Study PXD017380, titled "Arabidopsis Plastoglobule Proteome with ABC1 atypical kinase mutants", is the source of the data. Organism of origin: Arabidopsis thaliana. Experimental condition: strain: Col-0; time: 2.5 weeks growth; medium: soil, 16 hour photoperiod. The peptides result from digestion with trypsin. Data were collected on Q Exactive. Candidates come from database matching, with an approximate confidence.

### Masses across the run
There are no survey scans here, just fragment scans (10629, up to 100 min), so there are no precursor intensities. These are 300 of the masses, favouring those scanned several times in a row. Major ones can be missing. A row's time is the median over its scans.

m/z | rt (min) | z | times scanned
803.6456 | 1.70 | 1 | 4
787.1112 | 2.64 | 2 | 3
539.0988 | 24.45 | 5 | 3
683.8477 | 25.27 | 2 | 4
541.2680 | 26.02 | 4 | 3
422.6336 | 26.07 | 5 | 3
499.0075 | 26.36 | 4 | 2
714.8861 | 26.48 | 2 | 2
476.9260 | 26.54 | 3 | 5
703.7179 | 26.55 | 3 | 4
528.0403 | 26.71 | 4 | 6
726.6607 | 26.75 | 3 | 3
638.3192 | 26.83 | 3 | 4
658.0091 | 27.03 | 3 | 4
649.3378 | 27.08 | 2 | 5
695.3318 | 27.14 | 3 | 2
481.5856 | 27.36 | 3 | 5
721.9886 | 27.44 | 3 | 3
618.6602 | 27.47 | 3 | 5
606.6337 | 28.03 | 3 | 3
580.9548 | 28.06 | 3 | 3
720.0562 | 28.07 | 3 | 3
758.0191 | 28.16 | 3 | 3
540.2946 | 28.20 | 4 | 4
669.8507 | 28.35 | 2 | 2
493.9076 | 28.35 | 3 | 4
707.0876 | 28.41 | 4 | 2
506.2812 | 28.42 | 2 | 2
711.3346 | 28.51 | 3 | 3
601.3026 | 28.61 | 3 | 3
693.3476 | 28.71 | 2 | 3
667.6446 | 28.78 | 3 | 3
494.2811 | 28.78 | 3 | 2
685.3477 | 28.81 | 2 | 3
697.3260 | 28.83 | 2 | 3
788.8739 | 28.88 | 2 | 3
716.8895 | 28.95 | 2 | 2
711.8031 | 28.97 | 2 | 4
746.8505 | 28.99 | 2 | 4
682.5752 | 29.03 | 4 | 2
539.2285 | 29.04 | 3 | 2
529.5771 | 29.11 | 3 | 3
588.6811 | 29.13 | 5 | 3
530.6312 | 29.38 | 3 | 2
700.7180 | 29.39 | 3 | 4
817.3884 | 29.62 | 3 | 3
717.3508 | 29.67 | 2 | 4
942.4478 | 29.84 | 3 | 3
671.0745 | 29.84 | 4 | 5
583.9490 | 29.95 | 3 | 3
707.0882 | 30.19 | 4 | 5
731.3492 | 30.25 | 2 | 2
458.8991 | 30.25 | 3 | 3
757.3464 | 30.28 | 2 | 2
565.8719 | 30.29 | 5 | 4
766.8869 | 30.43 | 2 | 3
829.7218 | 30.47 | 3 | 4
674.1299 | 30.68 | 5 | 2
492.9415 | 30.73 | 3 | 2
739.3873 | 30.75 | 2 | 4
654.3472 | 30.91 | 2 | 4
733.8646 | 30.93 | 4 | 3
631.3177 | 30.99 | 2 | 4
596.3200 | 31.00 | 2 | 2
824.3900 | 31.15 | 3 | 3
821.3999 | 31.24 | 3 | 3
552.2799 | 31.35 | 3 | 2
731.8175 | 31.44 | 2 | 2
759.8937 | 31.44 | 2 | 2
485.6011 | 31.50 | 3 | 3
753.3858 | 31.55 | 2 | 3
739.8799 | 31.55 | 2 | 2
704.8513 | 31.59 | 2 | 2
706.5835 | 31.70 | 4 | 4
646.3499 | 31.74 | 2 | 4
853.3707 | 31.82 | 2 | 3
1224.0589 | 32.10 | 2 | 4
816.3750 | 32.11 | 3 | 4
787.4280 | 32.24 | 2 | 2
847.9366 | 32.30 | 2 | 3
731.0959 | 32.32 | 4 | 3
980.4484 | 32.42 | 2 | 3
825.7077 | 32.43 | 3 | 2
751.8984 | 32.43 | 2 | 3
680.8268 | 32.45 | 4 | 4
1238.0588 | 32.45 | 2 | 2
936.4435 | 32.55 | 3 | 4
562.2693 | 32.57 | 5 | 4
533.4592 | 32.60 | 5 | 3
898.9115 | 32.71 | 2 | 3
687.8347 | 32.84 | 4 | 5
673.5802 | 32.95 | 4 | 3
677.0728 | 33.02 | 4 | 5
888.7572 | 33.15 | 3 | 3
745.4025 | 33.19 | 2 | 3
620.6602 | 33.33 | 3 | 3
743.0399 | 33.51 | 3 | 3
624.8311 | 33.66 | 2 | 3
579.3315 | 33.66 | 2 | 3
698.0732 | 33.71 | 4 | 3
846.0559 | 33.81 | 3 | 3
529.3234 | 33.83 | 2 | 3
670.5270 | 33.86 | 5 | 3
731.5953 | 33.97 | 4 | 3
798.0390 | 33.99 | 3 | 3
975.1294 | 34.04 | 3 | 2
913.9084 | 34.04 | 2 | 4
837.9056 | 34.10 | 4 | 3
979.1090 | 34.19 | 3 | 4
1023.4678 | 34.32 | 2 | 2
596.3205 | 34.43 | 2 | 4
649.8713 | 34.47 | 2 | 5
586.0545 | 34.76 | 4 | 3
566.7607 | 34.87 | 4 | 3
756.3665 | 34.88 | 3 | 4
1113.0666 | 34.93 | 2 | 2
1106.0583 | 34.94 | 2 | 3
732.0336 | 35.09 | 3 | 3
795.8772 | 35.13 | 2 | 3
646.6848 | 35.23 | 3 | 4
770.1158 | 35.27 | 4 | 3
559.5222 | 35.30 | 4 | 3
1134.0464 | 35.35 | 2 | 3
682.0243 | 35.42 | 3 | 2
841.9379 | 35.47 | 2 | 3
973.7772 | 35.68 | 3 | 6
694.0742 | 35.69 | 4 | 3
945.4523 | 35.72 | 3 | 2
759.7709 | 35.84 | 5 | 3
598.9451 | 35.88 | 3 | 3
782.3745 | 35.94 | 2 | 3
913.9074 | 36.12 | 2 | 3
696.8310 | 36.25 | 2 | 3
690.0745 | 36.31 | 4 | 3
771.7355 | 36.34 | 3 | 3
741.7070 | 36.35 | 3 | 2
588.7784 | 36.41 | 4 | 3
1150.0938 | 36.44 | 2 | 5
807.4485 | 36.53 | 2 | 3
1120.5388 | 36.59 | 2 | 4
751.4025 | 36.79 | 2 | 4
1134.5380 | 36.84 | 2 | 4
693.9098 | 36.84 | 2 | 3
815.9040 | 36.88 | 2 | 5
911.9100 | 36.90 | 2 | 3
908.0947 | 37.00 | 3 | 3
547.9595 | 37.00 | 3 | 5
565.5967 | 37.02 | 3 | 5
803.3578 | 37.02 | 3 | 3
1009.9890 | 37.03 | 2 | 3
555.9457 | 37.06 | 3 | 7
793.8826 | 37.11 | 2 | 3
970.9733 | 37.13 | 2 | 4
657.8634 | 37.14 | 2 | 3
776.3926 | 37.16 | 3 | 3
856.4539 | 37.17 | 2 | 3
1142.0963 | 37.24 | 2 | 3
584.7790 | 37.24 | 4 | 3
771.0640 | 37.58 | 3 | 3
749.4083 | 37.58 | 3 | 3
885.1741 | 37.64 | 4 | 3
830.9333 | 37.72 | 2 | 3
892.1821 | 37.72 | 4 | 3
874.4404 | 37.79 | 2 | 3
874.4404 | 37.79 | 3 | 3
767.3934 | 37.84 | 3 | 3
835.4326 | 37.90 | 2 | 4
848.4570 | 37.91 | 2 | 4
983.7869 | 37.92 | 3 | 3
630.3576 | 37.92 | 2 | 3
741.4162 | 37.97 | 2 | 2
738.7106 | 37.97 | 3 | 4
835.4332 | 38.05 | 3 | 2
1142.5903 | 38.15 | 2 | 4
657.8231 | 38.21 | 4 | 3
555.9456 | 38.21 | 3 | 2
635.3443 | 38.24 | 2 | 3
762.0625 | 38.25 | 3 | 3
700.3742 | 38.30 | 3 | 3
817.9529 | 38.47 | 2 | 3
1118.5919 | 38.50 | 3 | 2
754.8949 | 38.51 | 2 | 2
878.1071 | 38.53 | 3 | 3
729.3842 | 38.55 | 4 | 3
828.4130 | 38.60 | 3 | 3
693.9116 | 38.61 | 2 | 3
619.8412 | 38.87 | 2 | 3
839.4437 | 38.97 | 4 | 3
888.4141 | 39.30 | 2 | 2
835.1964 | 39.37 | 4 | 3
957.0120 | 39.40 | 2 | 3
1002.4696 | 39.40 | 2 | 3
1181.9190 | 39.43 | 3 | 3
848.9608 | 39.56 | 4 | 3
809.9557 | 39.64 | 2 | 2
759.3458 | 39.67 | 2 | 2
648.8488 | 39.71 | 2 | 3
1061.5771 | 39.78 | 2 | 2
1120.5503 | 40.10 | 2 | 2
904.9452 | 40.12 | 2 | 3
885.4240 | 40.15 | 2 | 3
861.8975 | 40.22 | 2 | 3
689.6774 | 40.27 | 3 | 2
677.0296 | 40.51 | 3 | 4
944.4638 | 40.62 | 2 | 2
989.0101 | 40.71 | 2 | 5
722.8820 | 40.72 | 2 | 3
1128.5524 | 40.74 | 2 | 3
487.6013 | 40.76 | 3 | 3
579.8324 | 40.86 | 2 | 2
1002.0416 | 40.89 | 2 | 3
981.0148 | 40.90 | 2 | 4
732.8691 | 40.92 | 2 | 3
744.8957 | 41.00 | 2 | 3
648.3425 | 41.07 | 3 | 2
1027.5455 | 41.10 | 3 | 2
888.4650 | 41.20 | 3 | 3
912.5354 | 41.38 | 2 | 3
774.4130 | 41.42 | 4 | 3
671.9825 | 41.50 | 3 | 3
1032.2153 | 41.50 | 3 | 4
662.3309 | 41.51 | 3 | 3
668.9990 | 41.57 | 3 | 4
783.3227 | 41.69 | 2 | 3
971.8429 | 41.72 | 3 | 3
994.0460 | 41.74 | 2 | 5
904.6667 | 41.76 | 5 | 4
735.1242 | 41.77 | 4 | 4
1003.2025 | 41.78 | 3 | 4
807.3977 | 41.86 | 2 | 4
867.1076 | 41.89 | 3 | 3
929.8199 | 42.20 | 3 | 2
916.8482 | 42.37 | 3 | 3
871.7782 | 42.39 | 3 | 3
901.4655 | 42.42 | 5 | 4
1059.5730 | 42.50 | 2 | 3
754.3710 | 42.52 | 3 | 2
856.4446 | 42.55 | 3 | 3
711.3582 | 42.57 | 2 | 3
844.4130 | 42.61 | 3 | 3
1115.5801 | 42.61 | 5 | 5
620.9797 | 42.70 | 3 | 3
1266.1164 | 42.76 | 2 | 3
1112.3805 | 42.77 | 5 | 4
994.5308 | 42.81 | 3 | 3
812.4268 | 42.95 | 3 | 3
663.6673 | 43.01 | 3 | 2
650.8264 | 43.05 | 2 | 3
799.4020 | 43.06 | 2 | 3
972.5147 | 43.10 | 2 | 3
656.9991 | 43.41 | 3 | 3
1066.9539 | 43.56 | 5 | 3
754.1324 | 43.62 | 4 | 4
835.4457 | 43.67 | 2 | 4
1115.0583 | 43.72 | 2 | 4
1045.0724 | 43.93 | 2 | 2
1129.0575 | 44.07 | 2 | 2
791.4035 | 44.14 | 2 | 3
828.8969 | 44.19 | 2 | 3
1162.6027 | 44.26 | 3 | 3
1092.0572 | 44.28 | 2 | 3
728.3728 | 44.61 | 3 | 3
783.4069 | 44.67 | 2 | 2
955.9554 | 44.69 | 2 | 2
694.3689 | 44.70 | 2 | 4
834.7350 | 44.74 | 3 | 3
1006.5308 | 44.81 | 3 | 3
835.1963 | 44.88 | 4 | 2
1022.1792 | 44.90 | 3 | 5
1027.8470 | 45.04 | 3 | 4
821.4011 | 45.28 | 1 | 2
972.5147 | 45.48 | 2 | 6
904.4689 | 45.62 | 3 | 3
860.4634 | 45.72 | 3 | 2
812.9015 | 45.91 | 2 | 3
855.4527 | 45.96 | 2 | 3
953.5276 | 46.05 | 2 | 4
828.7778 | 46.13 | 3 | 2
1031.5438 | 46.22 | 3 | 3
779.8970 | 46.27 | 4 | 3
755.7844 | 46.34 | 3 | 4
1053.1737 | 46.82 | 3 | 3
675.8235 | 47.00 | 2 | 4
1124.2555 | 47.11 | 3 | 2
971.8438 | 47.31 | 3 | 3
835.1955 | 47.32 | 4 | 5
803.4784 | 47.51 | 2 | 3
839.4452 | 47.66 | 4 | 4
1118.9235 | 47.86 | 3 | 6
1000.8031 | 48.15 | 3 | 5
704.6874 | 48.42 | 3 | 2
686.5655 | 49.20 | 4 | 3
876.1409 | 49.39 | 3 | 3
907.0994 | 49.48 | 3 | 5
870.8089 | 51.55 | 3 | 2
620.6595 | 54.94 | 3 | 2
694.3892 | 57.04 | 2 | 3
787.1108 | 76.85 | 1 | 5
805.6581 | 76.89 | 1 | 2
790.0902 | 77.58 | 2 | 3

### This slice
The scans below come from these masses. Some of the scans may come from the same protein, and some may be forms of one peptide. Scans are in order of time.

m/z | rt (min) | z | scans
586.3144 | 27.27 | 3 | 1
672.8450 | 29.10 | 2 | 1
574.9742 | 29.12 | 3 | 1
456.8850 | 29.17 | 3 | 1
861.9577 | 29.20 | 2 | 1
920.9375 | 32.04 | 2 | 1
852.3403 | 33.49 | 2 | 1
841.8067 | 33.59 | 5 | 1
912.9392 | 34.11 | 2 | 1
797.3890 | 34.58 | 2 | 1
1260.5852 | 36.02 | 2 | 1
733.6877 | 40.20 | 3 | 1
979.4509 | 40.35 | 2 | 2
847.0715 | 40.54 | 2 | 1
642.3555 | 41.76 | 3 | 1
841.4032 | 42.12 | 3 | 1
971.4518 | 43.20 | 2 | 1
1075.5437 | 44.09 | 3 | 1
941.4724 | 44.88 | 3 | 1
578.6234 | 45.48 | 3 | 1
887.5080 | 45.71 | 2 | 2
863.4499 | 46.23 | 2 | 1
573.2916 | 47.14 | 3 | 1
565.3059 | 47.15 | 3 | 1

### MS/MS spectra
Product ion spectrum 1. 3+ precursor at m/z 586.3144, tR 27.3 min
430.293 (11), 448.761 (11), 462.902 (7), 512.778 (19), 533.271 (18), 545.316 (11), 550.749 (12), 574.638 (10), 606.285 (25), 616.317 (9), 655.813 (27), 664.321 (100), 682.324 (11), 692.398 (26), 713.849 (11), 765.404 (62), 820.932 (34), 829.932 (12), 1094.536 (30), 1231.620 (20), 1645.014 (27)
Plausible peptides:
  VQKIH[Carbamidomethyl]SGEEFDVALK | 0.20
  VQK[Carbamidomethyl]IHSGEEFDVALK | 0.20
From: Thioredoxin-like protein CDSP32, chloroplastic (CDSP32, Q9SGS4), if the peptide is right
Explained peaks for the leading candidate: b9^2 533.271, b11-NH3^2 655.813, b11^2 664.321, y6 692.398, b12^2 713.849, y13^2 765.404, y10 1094.536

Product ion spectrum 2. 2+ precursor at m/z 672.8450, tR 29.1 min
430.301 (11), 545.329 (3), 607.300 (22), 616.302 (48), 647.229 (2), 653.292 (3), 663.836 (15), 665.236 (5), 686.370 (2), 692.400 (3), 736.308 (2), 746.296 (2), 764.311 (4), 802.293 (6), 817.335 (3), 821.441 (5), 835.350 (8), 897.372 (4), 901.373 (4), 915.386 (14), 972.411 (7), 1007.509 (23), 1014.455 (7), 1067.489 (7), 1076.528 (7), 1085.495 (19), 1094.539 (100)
Plausible peptides:
  IHSGEEFDVALK | 0.99
From: Thioredoxin-like protein CDSP32, chloroplastic (CDSP32, Q9SGS4)
Explained peaks: y4 430.301, y5 545.329, y11-H2O^2 607.300, y11^2 616.302, b6 653.292, precursor-H2O^2 663.836, y6 692.400, y7 821.441, b8-H2O 897.372, b8 915.386, y9 1007.509, b9 1014.455, b10-H2O 1067.489, y10-H2O 1076.528, b10 1085.495, y10 1094.539

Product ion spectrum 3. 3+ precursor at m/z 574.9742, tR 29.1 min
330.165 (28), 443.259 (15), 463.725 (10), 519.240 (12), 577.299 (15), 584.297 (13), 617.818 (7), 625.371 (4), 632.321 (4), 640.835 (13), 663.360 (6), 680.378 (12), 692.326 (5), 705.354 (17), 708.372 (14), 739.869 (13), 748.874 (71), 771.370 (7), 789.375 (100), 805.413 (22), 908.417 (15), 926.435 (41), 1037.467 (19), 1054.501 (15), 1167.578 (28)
Plausible peptides:
  ILSEILQHPDSNTQK | 0.99
From: 5-formyltetrahydrofolate cyclo-ligase, mitochondrial (5FCL, Q8L539)
Explained peaks: int LSE 330.165, b4 443.259, y8^2 463.725, y9-NH3^2 519.240, y5 577.299, y10^2 584.297, y11-NH3^2 632.321, y11^2 640.835, y6 692.326, y12^2 705.354, y13-H2O^2 739.869, y13^2 748.874, y7-H2O 771.370, y7 789.375, y14^2 805.413, y8-H2O 908.417, y8 926.435, y9-NH3 1037.467, y9 1054.501, y10 1167.578

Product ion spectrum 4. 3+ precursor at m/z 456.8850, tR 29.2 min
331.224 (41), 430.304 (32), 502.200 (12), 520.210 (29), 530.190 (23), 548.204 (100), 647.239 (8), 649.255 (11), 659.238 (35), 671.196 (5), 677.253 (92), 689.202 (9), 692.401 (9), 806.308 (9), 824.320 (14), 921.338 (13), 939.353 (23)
Plausible peptides:
  IHSGEEFDVALK + an aluminium ion in place of three protons (+23.958 Da) (site open) | 0.40
From: Thioredoxin-like protein CDSP32, chloroplastic (CDSP32, Q9SGS4), if the peptide is right
Explained peaks: y4 430.304, a5 520.210, b5-H2O 530.190, b5 548.204, a6 649.255, b6-H2O 659.238, b6 677.253, y6 692.401, b7-H2O 806.308, b7 824.320, b8-H2O 921.338, b8 939.353

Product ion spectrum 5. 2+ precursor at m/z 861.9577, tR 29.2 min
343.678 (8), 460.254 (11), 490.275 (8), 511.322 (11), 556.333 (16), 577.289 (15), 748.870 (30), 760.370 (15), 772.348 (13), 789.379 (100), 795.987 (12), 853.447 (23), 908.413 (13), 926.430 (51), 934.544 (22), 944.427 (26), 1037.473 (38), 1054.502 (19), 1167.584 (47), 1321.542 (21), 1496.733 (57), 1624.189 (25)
Same neutral mass as scan 3, at another charge and at about the same time. Recurring here: scan 3's y5, y7, y8, y9, y10 and y13^2.
Plausible peptides:
  ILSEILQHPDSNTQK | 0.90
From: 5-formyltetrahydrofolate cyclo-ligase, mitochondrial (5FCL, Q8L539)
Explained peaks: b5 556.333, y5 577.289, y13^2 748.870, y7-NH3 772.348, y7 789.379, precursor-NH3^2 853.447, y8-H2O 908.413, y8 926.430, b8 934.544, y9-NH3 1037.473, y9 1054.502, y10 1167.584, y13 1496.733

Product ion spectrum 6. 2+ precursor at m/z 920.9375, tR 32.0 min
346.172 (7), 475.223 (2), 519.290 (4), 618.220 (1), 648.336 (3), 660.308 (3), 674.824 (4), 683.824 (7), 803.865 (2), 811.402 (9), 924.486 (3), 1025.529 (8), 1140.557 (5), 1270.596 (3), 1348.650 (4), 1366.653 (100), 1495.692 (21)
Plausible peptides:
  VVM[Oxidation]EPEDTLYEGSISR | 0.99
From: Uncharacterized protein At2g34460, chloroplastic (At2g34460, Q8H124)
Explained peaks: b4 475.223, y5 519.290, y6 648.336, y12-H2O^2 674.824, y12^2 683.824, y7 811.402, y8 924.486, y9 1025.529, y10 1140.557, y12-H2O 1348.650, y12 1366.653, y13 1495.692

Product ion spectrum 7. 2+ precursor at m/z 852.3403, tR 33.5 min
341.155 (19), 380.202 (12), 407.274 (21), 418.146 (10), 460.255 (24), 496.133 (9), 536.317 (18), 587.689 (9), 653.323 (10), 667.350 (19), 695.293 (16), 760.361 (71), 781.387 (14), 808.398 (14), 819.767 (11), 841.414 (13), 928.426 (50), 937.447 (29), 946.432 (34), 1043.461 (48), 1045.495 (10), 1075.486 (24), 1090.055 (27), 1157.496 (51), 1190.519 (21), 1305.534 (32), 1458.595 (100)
Plausible peptides:
  MNGDENDSC[Propionamide]MEFLK | 0.75
From: Thioredoxin-like protein CDSP32, chloroplastic (CDSP32, Q9SGS4), if the peptide is right
Explained peaks: y3 407.274, b4 418.146, y4 536.317, y5 667.350, y6 841.414, y7 928.426, y8 1043.461, y9 1157.496, y12 1458.595

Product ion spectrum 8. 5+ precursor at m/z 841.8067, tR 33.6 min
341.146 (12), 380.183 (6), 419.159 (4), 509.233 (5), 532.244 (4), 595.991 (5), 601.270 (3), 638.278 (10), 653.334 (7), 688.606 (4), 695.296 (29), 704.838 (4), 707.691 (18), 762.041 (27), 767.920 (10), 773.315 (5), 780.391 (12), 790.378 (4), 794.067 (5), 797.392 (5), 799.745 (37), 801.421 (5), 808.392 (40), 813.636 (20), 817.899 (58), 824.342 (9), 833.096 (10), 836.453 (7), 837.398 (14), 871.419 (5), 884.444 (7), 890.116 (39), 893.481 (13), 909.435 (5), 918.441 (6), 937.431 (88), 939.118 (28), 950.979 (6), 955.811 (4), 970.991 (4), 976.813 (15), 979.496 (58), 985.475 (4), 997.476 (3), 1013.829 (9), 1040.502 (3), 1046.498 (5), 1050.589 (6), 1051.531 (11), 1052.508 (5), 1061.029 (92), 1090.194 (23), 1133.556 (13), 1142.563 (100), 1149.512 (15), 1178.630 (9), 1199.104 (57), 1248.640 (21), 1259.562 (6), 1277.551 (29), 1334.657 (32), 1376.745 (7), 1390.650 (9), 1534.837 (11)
Plausible peptides:
  IHEEEGIEPDQLM[Oxidation]GDVLYYGDNHSAVVQLHGRPDVEK | 0.99
From: Thioredoxin-like protein CDSP32, chloroplastic (CDSP32, Q9SGS4)
Explained peaks: int PDQ 341.146, int M[Oxidation]GDV 419.159, b4 509.233, y16^3 595.991, int PDQLM[Oxidation] 601.270, b5 638.278, y18^3 653.334, b6 695.296, y19^3 707.691, y20^3 762.041, y14^2 767.920, a7 780.391, b7-H2O 790.378, y21^3 799.745, b7 808.392, y15^2 836.453, y24^3 890.116, y16^2 893.481, a8 909.435, b8 937.431, y25^3 939.118, y17^2 950.979, y18-NH3^2 970.991, y26^3 976.813, y18^2 979.496, y9 1050.589, y19-NH3^2 1052.508, y19^2 1061.029, b29^3 1090.194, y20-H2O^2 1133.556, y20^2 1142.563, b10 1149.512, y10 1178.630, y21^2 1199.104, y22^2 1248.640, b11-H2O 1259.562, b11 1277.551, y24^2 1334.657, y12 1376.745, b12 1390.650, y14 1534.837

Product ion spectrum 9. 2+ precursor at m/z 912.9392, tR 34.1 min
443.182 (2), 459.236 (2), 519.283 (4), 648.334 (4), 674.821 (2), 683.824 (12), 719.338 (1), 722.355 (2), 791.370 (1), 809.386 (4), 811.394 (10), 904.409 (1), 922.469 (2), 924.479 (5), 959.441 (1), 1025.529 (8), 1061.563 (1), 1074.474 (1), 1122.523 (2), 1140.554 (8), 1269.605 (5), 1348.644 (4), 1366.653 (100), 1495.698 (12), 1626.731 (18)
Compared with scan 6, the neutral mass is about 16.00 Da lighter. The peaks in common include scan 6's y6, y7, y8, y9, y10, y12, y12^2 and y13. Moved by the same mass: scan 6's b4 to 459.236.
Plausible peptides:
  VVMEPEDTLYEGSISR | 0.99
From: Uncharacterized protein At2g34460, chloroplastic (At2g34460, Q8H124)
Explained peaks: b4 459.236, y5 519.283, y6 648.334, y12-H2O^2 674.821, y12^2 683.824, y7 811.394, y8 924.479, y9 1025.529, y10 1140.554, y11 1269.605, y12-H2O 1348.644, y12 1366.653, y13 1495.698, y14 1626.731

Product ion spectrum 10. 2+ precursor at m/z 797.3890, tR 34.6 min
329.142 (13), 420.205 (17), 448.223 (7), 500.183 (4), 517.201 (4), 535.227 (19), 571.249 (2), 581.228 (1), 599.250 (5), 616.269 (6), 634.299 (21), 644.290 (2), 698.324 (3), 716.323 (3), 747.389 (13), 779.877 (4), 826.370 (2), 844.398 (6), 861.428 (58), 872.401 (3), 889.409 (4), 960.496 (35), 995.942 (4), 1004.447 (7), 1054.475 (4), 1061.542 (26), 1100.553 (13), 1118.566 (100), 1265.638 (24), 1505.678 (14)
Plausible peptides:
  VDNFGTVNLVDAC[Carbamidomethyl]R[Methyl] | 0.80
  VDNFGTVNLVD[Methyl]AC[Carbamidomethyl]R | 0.10
From: Uncharacterized protein At2g34460, chloroplastic (At2g34460, Q8H124)
Explained peaks for the leading candidate: b3 329.142, y3 420.205, y4 535.227, b6-H2O 616.269, y5 634.299, b7-NH3 716.323, y6 747.389, y7-NH3 844.398, y7 861.428, b9 960.496, y9 1061.542, y10-H2O 1100.553, y10 1118.566, y11 1265.638

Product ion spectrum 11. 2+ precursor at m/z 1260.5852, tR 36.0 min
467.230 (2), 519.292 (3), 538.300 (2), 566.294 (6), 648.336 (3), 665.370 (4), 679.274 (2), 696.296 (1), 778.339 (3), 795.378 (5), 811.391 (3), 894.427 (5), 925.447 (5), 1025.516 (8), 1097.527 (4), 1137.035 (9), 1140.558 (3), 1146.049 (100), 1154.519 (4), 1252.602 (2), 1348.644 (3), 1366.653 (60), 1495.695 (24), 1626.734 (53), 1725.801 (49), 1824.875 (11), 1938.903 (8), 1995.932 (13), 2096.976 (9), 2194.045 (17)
Against scan 9, this peptide measures about 695.29 Da heavier. Shared peaks include that scan's y5, y6, y7, y9, y10, y12, y13 and y14. Shifted by that mass: that scan's b4 to 1154.519 (b11 here).
Plausible peptides:
  NDPPTGNVVMEPEDTLYEGSISR | 0.99
From: Uncharacterized protein At2g34460, chloroplastic (At2g34460, Q8H124)
Explained peaks: int PPTGN 467.230, y5 519.292, int PPTGNV 566.294, y6 648.336, b7-NH3 679.274, b7 696.296, b8-NH3 778.339, b8 795.378, y7 811.391, b9 894.427, y9 1025.516, y20^2 1097.527, y21-H2O^2 1137.035, y10 1140.558, y21^2 1146.049, b11 1154.519, y12-H2O 1348.644, y12 1366.653, y13 1495.695, y14 1626.734, y15 1725.801, y16 1824.875, y17 1938.903, y18 1995.932, y19 2096.976, y20 2194.045

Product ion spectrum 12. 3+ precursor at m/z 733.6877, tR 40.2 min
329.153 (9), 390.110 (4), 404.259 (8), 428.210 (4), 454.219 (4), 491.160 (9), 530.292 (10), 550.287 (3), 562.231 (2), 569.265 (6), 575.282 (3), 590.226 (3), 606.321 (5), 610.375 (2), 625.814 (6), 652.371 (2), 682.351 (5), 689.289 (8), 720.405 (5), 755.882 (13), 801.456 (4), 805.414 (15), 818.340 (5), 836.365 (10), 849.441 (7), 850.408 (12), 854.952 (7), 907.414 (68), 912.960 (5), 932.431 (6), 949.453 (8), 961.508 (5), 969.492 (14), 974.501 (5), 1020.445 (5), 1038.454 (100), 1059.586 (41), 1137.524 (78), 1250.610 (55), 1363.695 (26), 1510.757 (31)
Plausible peptides:
  TC[Carbamidomethyl]NDVVFLLVMGDESDKTR | 0.99
From: Thioredoxin-like protein CDSP32, chloroplastic (CDSP32, Q9SGS4)
Explained peaks: int C[Carbamidomethyl]ND 390.110, y3 404.259, b4 491.160, a5 562.231, y10^2 569.265, b5 590.226, y5 606.321, y11^2 625.814, y12^2 682.351, b6 689.289, y13^2 755.882, y14^2 805.414, b7-H2O 818.340, b7 836.365, y15^2 854.952, y8 907.414, b8-NH3 932.431, b8 949.453, y17^2 969.492, y9-H2O 1020.445, y9 1038.454, y10 1137.524, y11 1250.610, y12 1363.695, y13 1510.757

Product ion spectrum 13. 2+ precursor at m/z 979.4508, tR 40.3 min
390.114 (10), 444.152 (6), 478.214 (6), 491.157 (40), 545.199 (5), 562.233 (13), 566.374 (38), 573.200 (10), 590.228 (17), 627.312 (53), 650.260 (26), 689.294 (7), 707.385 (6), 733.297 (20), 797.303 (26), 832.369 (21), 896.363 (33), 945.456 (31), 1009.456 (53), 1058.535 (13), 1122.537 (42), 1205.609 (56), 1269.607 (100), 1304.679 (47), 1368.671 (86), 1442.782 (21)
Compared with scan 12, this peptide measures about 241.15 Da lighter. Shared peaks include scan 12's b4, b5 and b6. Shifted by that mass: scan 12's y9 to 797.303 (y7 here), y10 to 896.363 (y8 here), y11 to 1009.456 (y9 here), y12 to 1122.537 (y10 here), y13 to 1269.607 (y11 here).
Plausible peptides:
  TC[Carbamidomethyl]NDVVFLLVM[Oxidation]GDESDK | 0.99
From: Thioredoxin-like protein CDSP32, chloroplastic (CDSP32, Q9SGS4)
Explained peaks: y4 478.214, b4 491.157, a5 562.233, b5-NH3 573.200, b5 590.228, y6 650.260, b6 689.294, y7-CH4SO 733.297, y7 797.303, y8-CH4SO 832.369, y8 896.363, y9-CH4SO 945.456, y9 1009.456, y10-CH4SO 1058.535, y10 1122.537, y11-CH4SO 1205.609, y11 1269.607, y12-CH4SO 1304.679, y12 1368.671

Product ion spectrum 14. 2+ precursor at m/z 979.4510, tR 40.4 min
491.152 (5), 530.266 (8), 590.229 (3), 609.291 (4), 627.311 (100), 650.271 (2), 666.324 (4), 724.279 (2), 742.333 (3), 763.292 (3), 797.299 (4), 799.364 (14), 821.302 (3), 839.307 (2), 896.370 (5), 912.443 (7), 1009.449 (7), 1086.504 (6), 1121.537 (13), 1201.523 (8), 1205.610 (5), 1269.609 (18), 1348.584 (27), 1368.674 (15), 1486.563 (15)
Same precursor as scan 13 and at about the same time. Recurring here: that scan's b4, b5, y6, y7, y8, y9, y11 and y12.
Plausible peptides:
  TC[Carbamidomethyl]NDVVFLLVM[Oxidation]GDESDK | 0.90
From: Thioredoxin-like protein CDSP32, chloroplastic (CDSP32, Q9SGS4)
Explained peaks: b4 491.152, b5 590.229, y6 650.271, y7 797.299, y8 896.370, y9 1009.449, y11-CH4SO 1205.610, y11 1269.609, y12 1368.674

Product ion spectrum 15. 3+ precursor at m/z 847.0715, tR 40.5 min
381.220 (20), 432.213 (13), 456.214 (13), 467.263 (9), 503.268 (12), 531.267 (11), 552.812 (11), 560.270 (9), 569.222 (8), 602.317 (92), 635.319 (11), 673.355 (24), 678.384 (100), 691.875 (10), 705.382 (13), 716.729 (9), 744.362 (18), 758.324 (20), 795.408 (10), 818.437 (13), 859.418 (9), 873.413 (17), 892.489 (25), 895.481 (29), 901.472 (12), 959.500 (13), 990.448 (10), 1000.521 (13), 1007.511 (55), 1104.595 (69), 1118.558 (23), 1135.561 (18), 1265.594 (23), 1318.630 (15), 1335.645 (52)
Plausible peptides:
  GGVM[Oxidation]AVADGVSGWAEQDVDPSLFSK with an M+1 precursor | 0.90
From: Probable protein phosphatase 2C 26 (At2g30170, O64730)
Explained peaks: y3 381.220, b6-CH4SO 467.263, a6 503.268, b6 531.267, y6 678.384, b10 873.413, y8 892.489, y9 1007.511, y10-NH3 1118.558, y10 1135.561, y12-NH3 1318.630, y12 1335.645

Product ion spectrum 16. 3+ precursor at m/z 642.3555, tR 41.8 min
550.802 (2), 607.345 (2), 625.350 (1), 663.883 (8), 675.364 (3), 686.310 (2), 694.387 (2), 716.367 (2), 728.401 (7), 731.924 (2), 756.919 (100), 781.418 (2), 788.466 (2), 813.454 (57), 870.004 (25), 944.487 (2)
Plausible peptides:
  GELIGEILRYSGVRVTY | 0.99
From: Thioredoxin-like protein CDSP32, chloroplastic (CDSP32, Q9SGS4)
Explained peaks: y9^2 550.802, y10^2 607.345, y11^2 663.883, y6 694.387, y12^2 728.401, y13^2 756.919, y7 781.418, y14^2 813.454, y15^2 870.004, y8 944.487

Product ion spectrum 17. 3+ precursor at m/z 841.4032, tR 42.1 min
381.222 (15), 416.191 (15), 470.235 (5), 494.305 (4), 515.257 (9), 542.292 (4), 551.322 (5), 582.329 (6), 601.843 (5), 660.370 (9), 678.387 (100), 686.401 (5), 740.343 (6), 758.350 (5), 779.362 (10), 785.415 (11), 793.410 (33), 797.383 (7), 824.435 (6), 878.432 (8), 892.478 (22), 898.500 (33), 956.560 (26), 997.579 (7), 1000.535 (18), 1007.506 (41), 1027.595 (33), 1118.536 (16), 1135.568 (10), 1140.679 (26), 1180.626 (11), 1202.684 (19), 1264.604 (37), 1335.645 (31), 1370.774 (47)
Plausible peptides:
  GGVMAVADGVSGWAEQDVDPSLFSK | 0.90
From: Probable protein phosphatase 2C 26 (At2g30170, O64730)
Explained peaks: b5 416.191, y6-H2O 660.370, y6 678.387, b9-H2O 740.343, b9 758.350, y7 793.410, y8 892.478, y9 1007.506, y10-NH3 1118.536, y10 1135.568, y11 1264.604, y12 1335.645

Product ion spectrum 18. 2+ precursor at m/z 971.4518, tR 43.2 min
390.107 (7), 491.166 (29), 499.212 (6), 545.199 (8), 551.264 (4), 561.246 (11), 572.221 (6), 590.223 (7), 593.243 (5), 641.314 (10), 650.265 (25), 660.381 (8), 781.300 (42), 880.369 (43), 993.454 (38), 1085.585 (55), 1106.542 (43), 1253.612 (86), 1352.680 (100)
Against scan 13, the neutral mass is about 16.00 Da lighter. Recurring here: scan 13's b5 and y6. Shifted by that mass: that scan's y7 to 781.300, y8 to 880.369, y9 to 993.454, y10 to 1106.542, y11 to 1253.612.
Plausible peptides:
  TC[Carbamidomethyl]NDVVFLLVMGDESDK | 0.99
From: Thioredoxin-like protein CDSP32, chloroplastic (CDSP32, Q9SGS4)
Explained peaks: int C[Carbamidomethyl]ND 390.107, b5-H2O 572.221, b5 590.223, y5 593.243, y6 650.265, y7 781.300, y8 880.369, y9 993.454, y10 1106.542, y11 1253.612, y12 1352.680

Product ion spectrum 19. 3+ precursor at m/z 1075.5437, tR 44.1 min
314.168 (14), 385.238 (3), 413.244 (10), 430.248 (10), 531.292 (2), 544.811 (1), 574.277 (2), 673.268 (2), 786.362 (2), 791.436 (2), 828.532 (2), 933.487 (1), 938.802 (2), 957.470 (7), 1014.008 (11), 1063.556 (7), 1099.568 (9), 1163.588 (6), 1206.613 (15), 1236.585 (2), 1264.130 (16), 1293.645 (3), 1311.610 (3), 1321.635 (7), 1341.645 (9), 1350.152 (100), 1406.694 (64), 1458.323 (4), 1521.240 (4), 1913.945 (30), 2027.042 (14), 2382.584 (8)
Plausible peptides:
  LAEVIGDDSQAVIC[Carbamidomethyl]ATGFR[Methyl]PGFDIFTPWK | 0.25
  LAEVIGDDSQAVIC[Carbamidomethyl]ATGFRPGFD[Methyl]IFTPWK | 0.10
From: Uncharacterized protein At2g34460, chloroplastic (At2g34460, Q8H124), if the peptide is right
Explained peaks for the leading candidate: b3 314.168, b4 413.244, y3 430.248, y4 531.292, y6 791.436, y16^2 957.470, y17^2 1014.008, y18^2 1063.556, y21^2 1206.613, y22^2 1264.130, b13-H2O 1293.645, y23^2 1321.635, y24-NH3^2 1341.645, y24^2 1350.152, y25^2 1406.694, y16 1913.945, y17 2027.042

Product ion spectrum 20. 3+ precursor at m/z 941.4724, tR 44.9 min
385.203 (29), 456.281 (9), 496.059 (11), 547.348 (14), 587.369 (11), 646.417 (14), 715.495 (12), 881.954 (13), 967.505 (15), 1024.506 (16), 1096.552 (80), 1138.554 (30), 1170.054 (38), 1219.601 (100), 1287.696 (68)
Plausible peptides:
  GDVIVM[Oxidation]GSDGLFDNVFDHEIVSIVTK | 0.90
From: Probable protein phosphatase 2C 26 (At2g30170, O64730)
Explained peaks: b4 385.203, y5 547.348, y6 646.417, y15^2 881.954, y18^2 1024.506, y20^2 1096.552, y21^2 1170.054, y22^2 1219.601, y11 1287.696

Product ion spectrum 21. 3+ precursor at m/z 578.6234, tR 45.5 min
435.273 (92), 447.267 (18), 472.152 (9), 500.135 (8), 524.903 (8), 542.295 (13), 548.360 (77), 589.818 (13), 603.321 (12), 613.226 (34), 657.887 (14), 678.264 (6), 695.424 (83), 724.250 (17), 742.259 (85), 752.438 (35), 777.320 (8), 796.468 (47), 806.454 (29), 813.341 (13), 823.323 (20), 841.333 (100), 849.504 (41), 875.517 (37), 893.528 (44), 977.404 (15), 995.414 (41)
Plausible peptides:
  DM[Oxidation]NVIEVPTFLFIR and an aluminium ion in place of three protons (+23.958 Da), position not fixed by the fragments | 0.90
From: Thioredoxin-like protein CDSP32, chloroplastic (CDSP32, Q9SGS4)
Explained peaks: y3 435.273, y7^2 447.267, b4 500.135, y4 548.360, b5 613.226, b6-CH4SO 678.264, y5 695.424, b6-H2O 724.250, b6 742.259, y6 796.468, a7 813.341, b7-H2O 823.323, b7 841.333, y7-H2O 875.517, y7 893.528

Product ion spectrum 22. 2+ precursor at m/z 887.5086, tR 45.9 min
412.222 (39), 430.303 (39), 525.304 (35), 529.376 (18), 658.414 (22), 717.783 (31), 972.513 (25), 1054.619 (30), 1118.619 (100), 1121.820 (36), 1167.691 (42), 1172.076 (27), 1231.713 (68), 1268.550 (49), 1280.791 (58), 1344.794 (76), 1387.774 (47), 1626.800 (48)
Plausible peptides:
  GSATIILAM[Oxidation]LEEVGILK | 0.90
From: Probable protein phosphatase 2C 26 (At2g30170, O64730)
Explained peaks: b5-H2O 412.222, y4 430.303, b6-H2O 525.304, y5 529.376, y6 658.414, y10-CH4SO 1054.619, y10 1118.619, y11 1231.713, y12-CH4SO 1280.791, y12 1344.794

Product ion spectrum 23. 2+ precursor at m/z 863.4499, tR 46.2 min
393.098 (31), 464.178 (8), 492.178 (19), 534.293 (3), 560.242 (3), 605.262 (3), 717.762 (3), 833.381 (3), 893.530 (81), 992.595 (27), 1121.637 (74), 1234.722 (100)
Plausible peptides:
  DM[Dioxidation]NVIEVPTFLFIR | 0.40
From: Thioredoxin-like protein CDSP32, chloroplastic (CDSP32, Q9SGS4), if the peptide is right
Explained peaks: b4 492.178, b5 605.262, b7 833.381, y7 893.530, y8 992.595, y9 1121.637, y10 1234.722

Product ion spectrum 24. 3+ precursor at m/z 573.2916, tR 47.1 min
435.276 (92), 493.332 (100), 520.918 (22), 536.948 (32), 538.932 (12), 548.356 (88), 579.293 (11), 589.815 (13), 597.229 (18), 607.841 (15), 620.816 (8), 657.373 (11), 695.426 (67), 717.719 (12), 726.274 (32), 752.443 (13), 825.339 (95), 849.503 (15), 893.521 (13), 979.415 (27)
Plausible peptides:
  DMNVIEVPTFLFIR, carrying an aluminium ion in place of three protons (+23.958 Da) at an undetermined site | 0.40
From: Thioredoxin-like protein CDSP32, chloroplastic (CDSP32, Q9SGS4), if the peptide is right
Explained peaks: y3 435.276, y4 548.356, b5 597.229, y5 695.426, b6 726.274, b7 825.339, y7 893.521

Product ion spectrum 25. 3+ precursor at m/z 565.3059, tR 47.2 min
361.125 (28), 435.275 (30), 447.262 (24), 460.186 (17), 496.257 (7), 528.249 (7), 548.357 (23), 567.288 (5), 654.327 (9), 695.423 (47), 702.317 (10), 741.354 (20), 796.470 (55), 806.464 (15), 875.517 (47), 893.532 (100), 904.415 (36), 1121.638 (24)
Relative to scan 21, this peptide measures about 39.95 Da lighter. Shared peaks include that scan's y3, y4, y5, y6, y7 and y7^2. Shifted by that mass: scan 21's b4 to 460.186, b6 to 702.317.
Plausible peptides:
  DMNVIEVPTFLFIR | 0.99
From: Thioredoxin-like protein CDSP32, chloroplastic (CDSP32, Q9SGS4)
Explained peaks: y3 435.275, y7^2 447.262, b4 460.186, y4 548.357, y5 695.423, b6 702.317, y6 796.470, y7-H2O 875.517, y7 893.532, y9 1121.638

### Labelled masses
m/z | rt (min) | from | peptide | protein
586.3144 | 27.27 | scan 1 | VQKIH[Carbamidomethyl]SGEEFDVALK (only a guess) | CDSP32, if the peptide is right
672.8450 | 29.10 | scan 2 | IHSGEEFDVALK | CDSP32
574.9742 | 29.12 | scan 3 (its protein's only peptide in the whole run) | ILSEILQHPDSNTQK | 5FCL (rests on one peptide)
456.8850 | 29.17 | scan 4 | IHSGEEFDVALK, carrying an aluminium ion in place of three protons (+23.958 Da) at an undetermined site (only a guess) | CDSP32, if the peptide is right
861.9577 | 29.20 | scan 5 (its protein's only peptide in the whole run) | ILSEILQHPDSNTQK | 5FCL (rests on one peptide)
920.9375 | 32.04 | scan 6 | VVM[Oxidation]EPEDTLYEGSISR | At2g34460
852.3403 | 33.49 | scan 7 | MNGDENDSC[Propionamide]MEFLK (uncertain) | CDSP32, if the peptide is right
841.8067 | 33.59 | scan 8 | IHEEEGIEPDQLM[Oxidation]GDVLYYGDNHSAVVQLHGRPDVEK | CDSP32
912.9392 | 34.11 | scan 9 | VVMEPEDTLYEGSISR | At2g34460
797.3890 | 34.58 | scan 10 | VDNFGTVNLVDAC[Carbamidomethyl]R[Methyl] (site uncertain) | At2g34460
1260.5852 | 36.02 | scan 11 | NDPPTGNVVMEPEDTLYEGSISR | At2g34460
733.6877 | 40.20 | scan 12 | TC[Carbamidomethyl]NDVVFLLVMGDESDKTR | CDSP32
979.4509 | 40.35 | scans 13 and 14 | TC[Carbamidomethyl]NDVVFLLVM[Oxidation]GDESDK | CDSP32
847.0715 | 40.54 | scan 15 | GGVM[Oxidation]AVADGVSGWAEQDVDPSLFSK with an M+1 precursor | At2g30170
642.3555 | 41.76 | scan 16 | GELIGEILRYSGVRVTY | CDSP32
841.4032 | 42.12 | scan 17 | GGVMAVADGVSGWAEQDVDPSLFSK | At2g30170
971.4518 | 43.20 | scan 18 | TC[Carbamidomethyl]NDVVFLLVMGDESDK | CDSP32
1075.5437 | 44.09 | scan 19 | LAEVIGDDSQAVIC[Carbamidomethyl]ATGFR[Methyl]PGFDIFTPWK (only a guess) | At2g34460, if the peptide is right
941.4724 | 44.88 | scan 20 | GDVIVM[Oxidation]GSDGLFDNVFDHEIVSIVTK | At2g30170
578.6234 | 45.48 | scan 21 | DM[Oxidation]NVIEVPTFLFIR and an aluminium ion in place of three protons (+23.958 Da), position not fixed by the fragments | CDSP32
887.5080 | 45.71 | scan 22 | GSATIILAM[Oxidation]LEEVGILK | At2g30170
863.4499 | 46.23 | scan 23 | DM[Dioxidation]NVIEVPTFLFIR (only a guess) | CDSP32, if the peptide is right
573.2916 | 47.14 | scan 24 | DMNVIEVPTFLFIR with an aluminium ion in place of three protons (+23.958 Da); the site is not settled (only a guess) | CDSP32, if the peptide is right
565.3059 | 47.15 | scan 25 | DMNVIEVPTFLFIR | CDSP32

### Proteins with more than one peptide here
- Scans 2, 8, 12, 13, 14, 16, 18, 21 and 25: 6 peptides of Thioredoxin-like protein CDSP32, chloroplastic (CDSP32, Q9SGS4). These scans cover residues 78-89, 121-139, 162-198, 259-272 and 286-302 of its 302 residues. Scans 1, 4, 7, 23 and 24 may belong here too.
- Scans 6, 9, 10 and 11: 3 peptides of Uncharacterized protein At2g34460, chloroplastic (At2g34460, Q8H124). These scans cover residues 136-149 and 214-236 of its 280 residues. Scan 19 may belong here too.
- Scans 15, 17, 20 and 22: 3 peptides of Probable protein phosphatase 2C 26 (At2g30170, O64730). These scans cover residues 75-99, 133-149 and 205-230 of its 298 residues.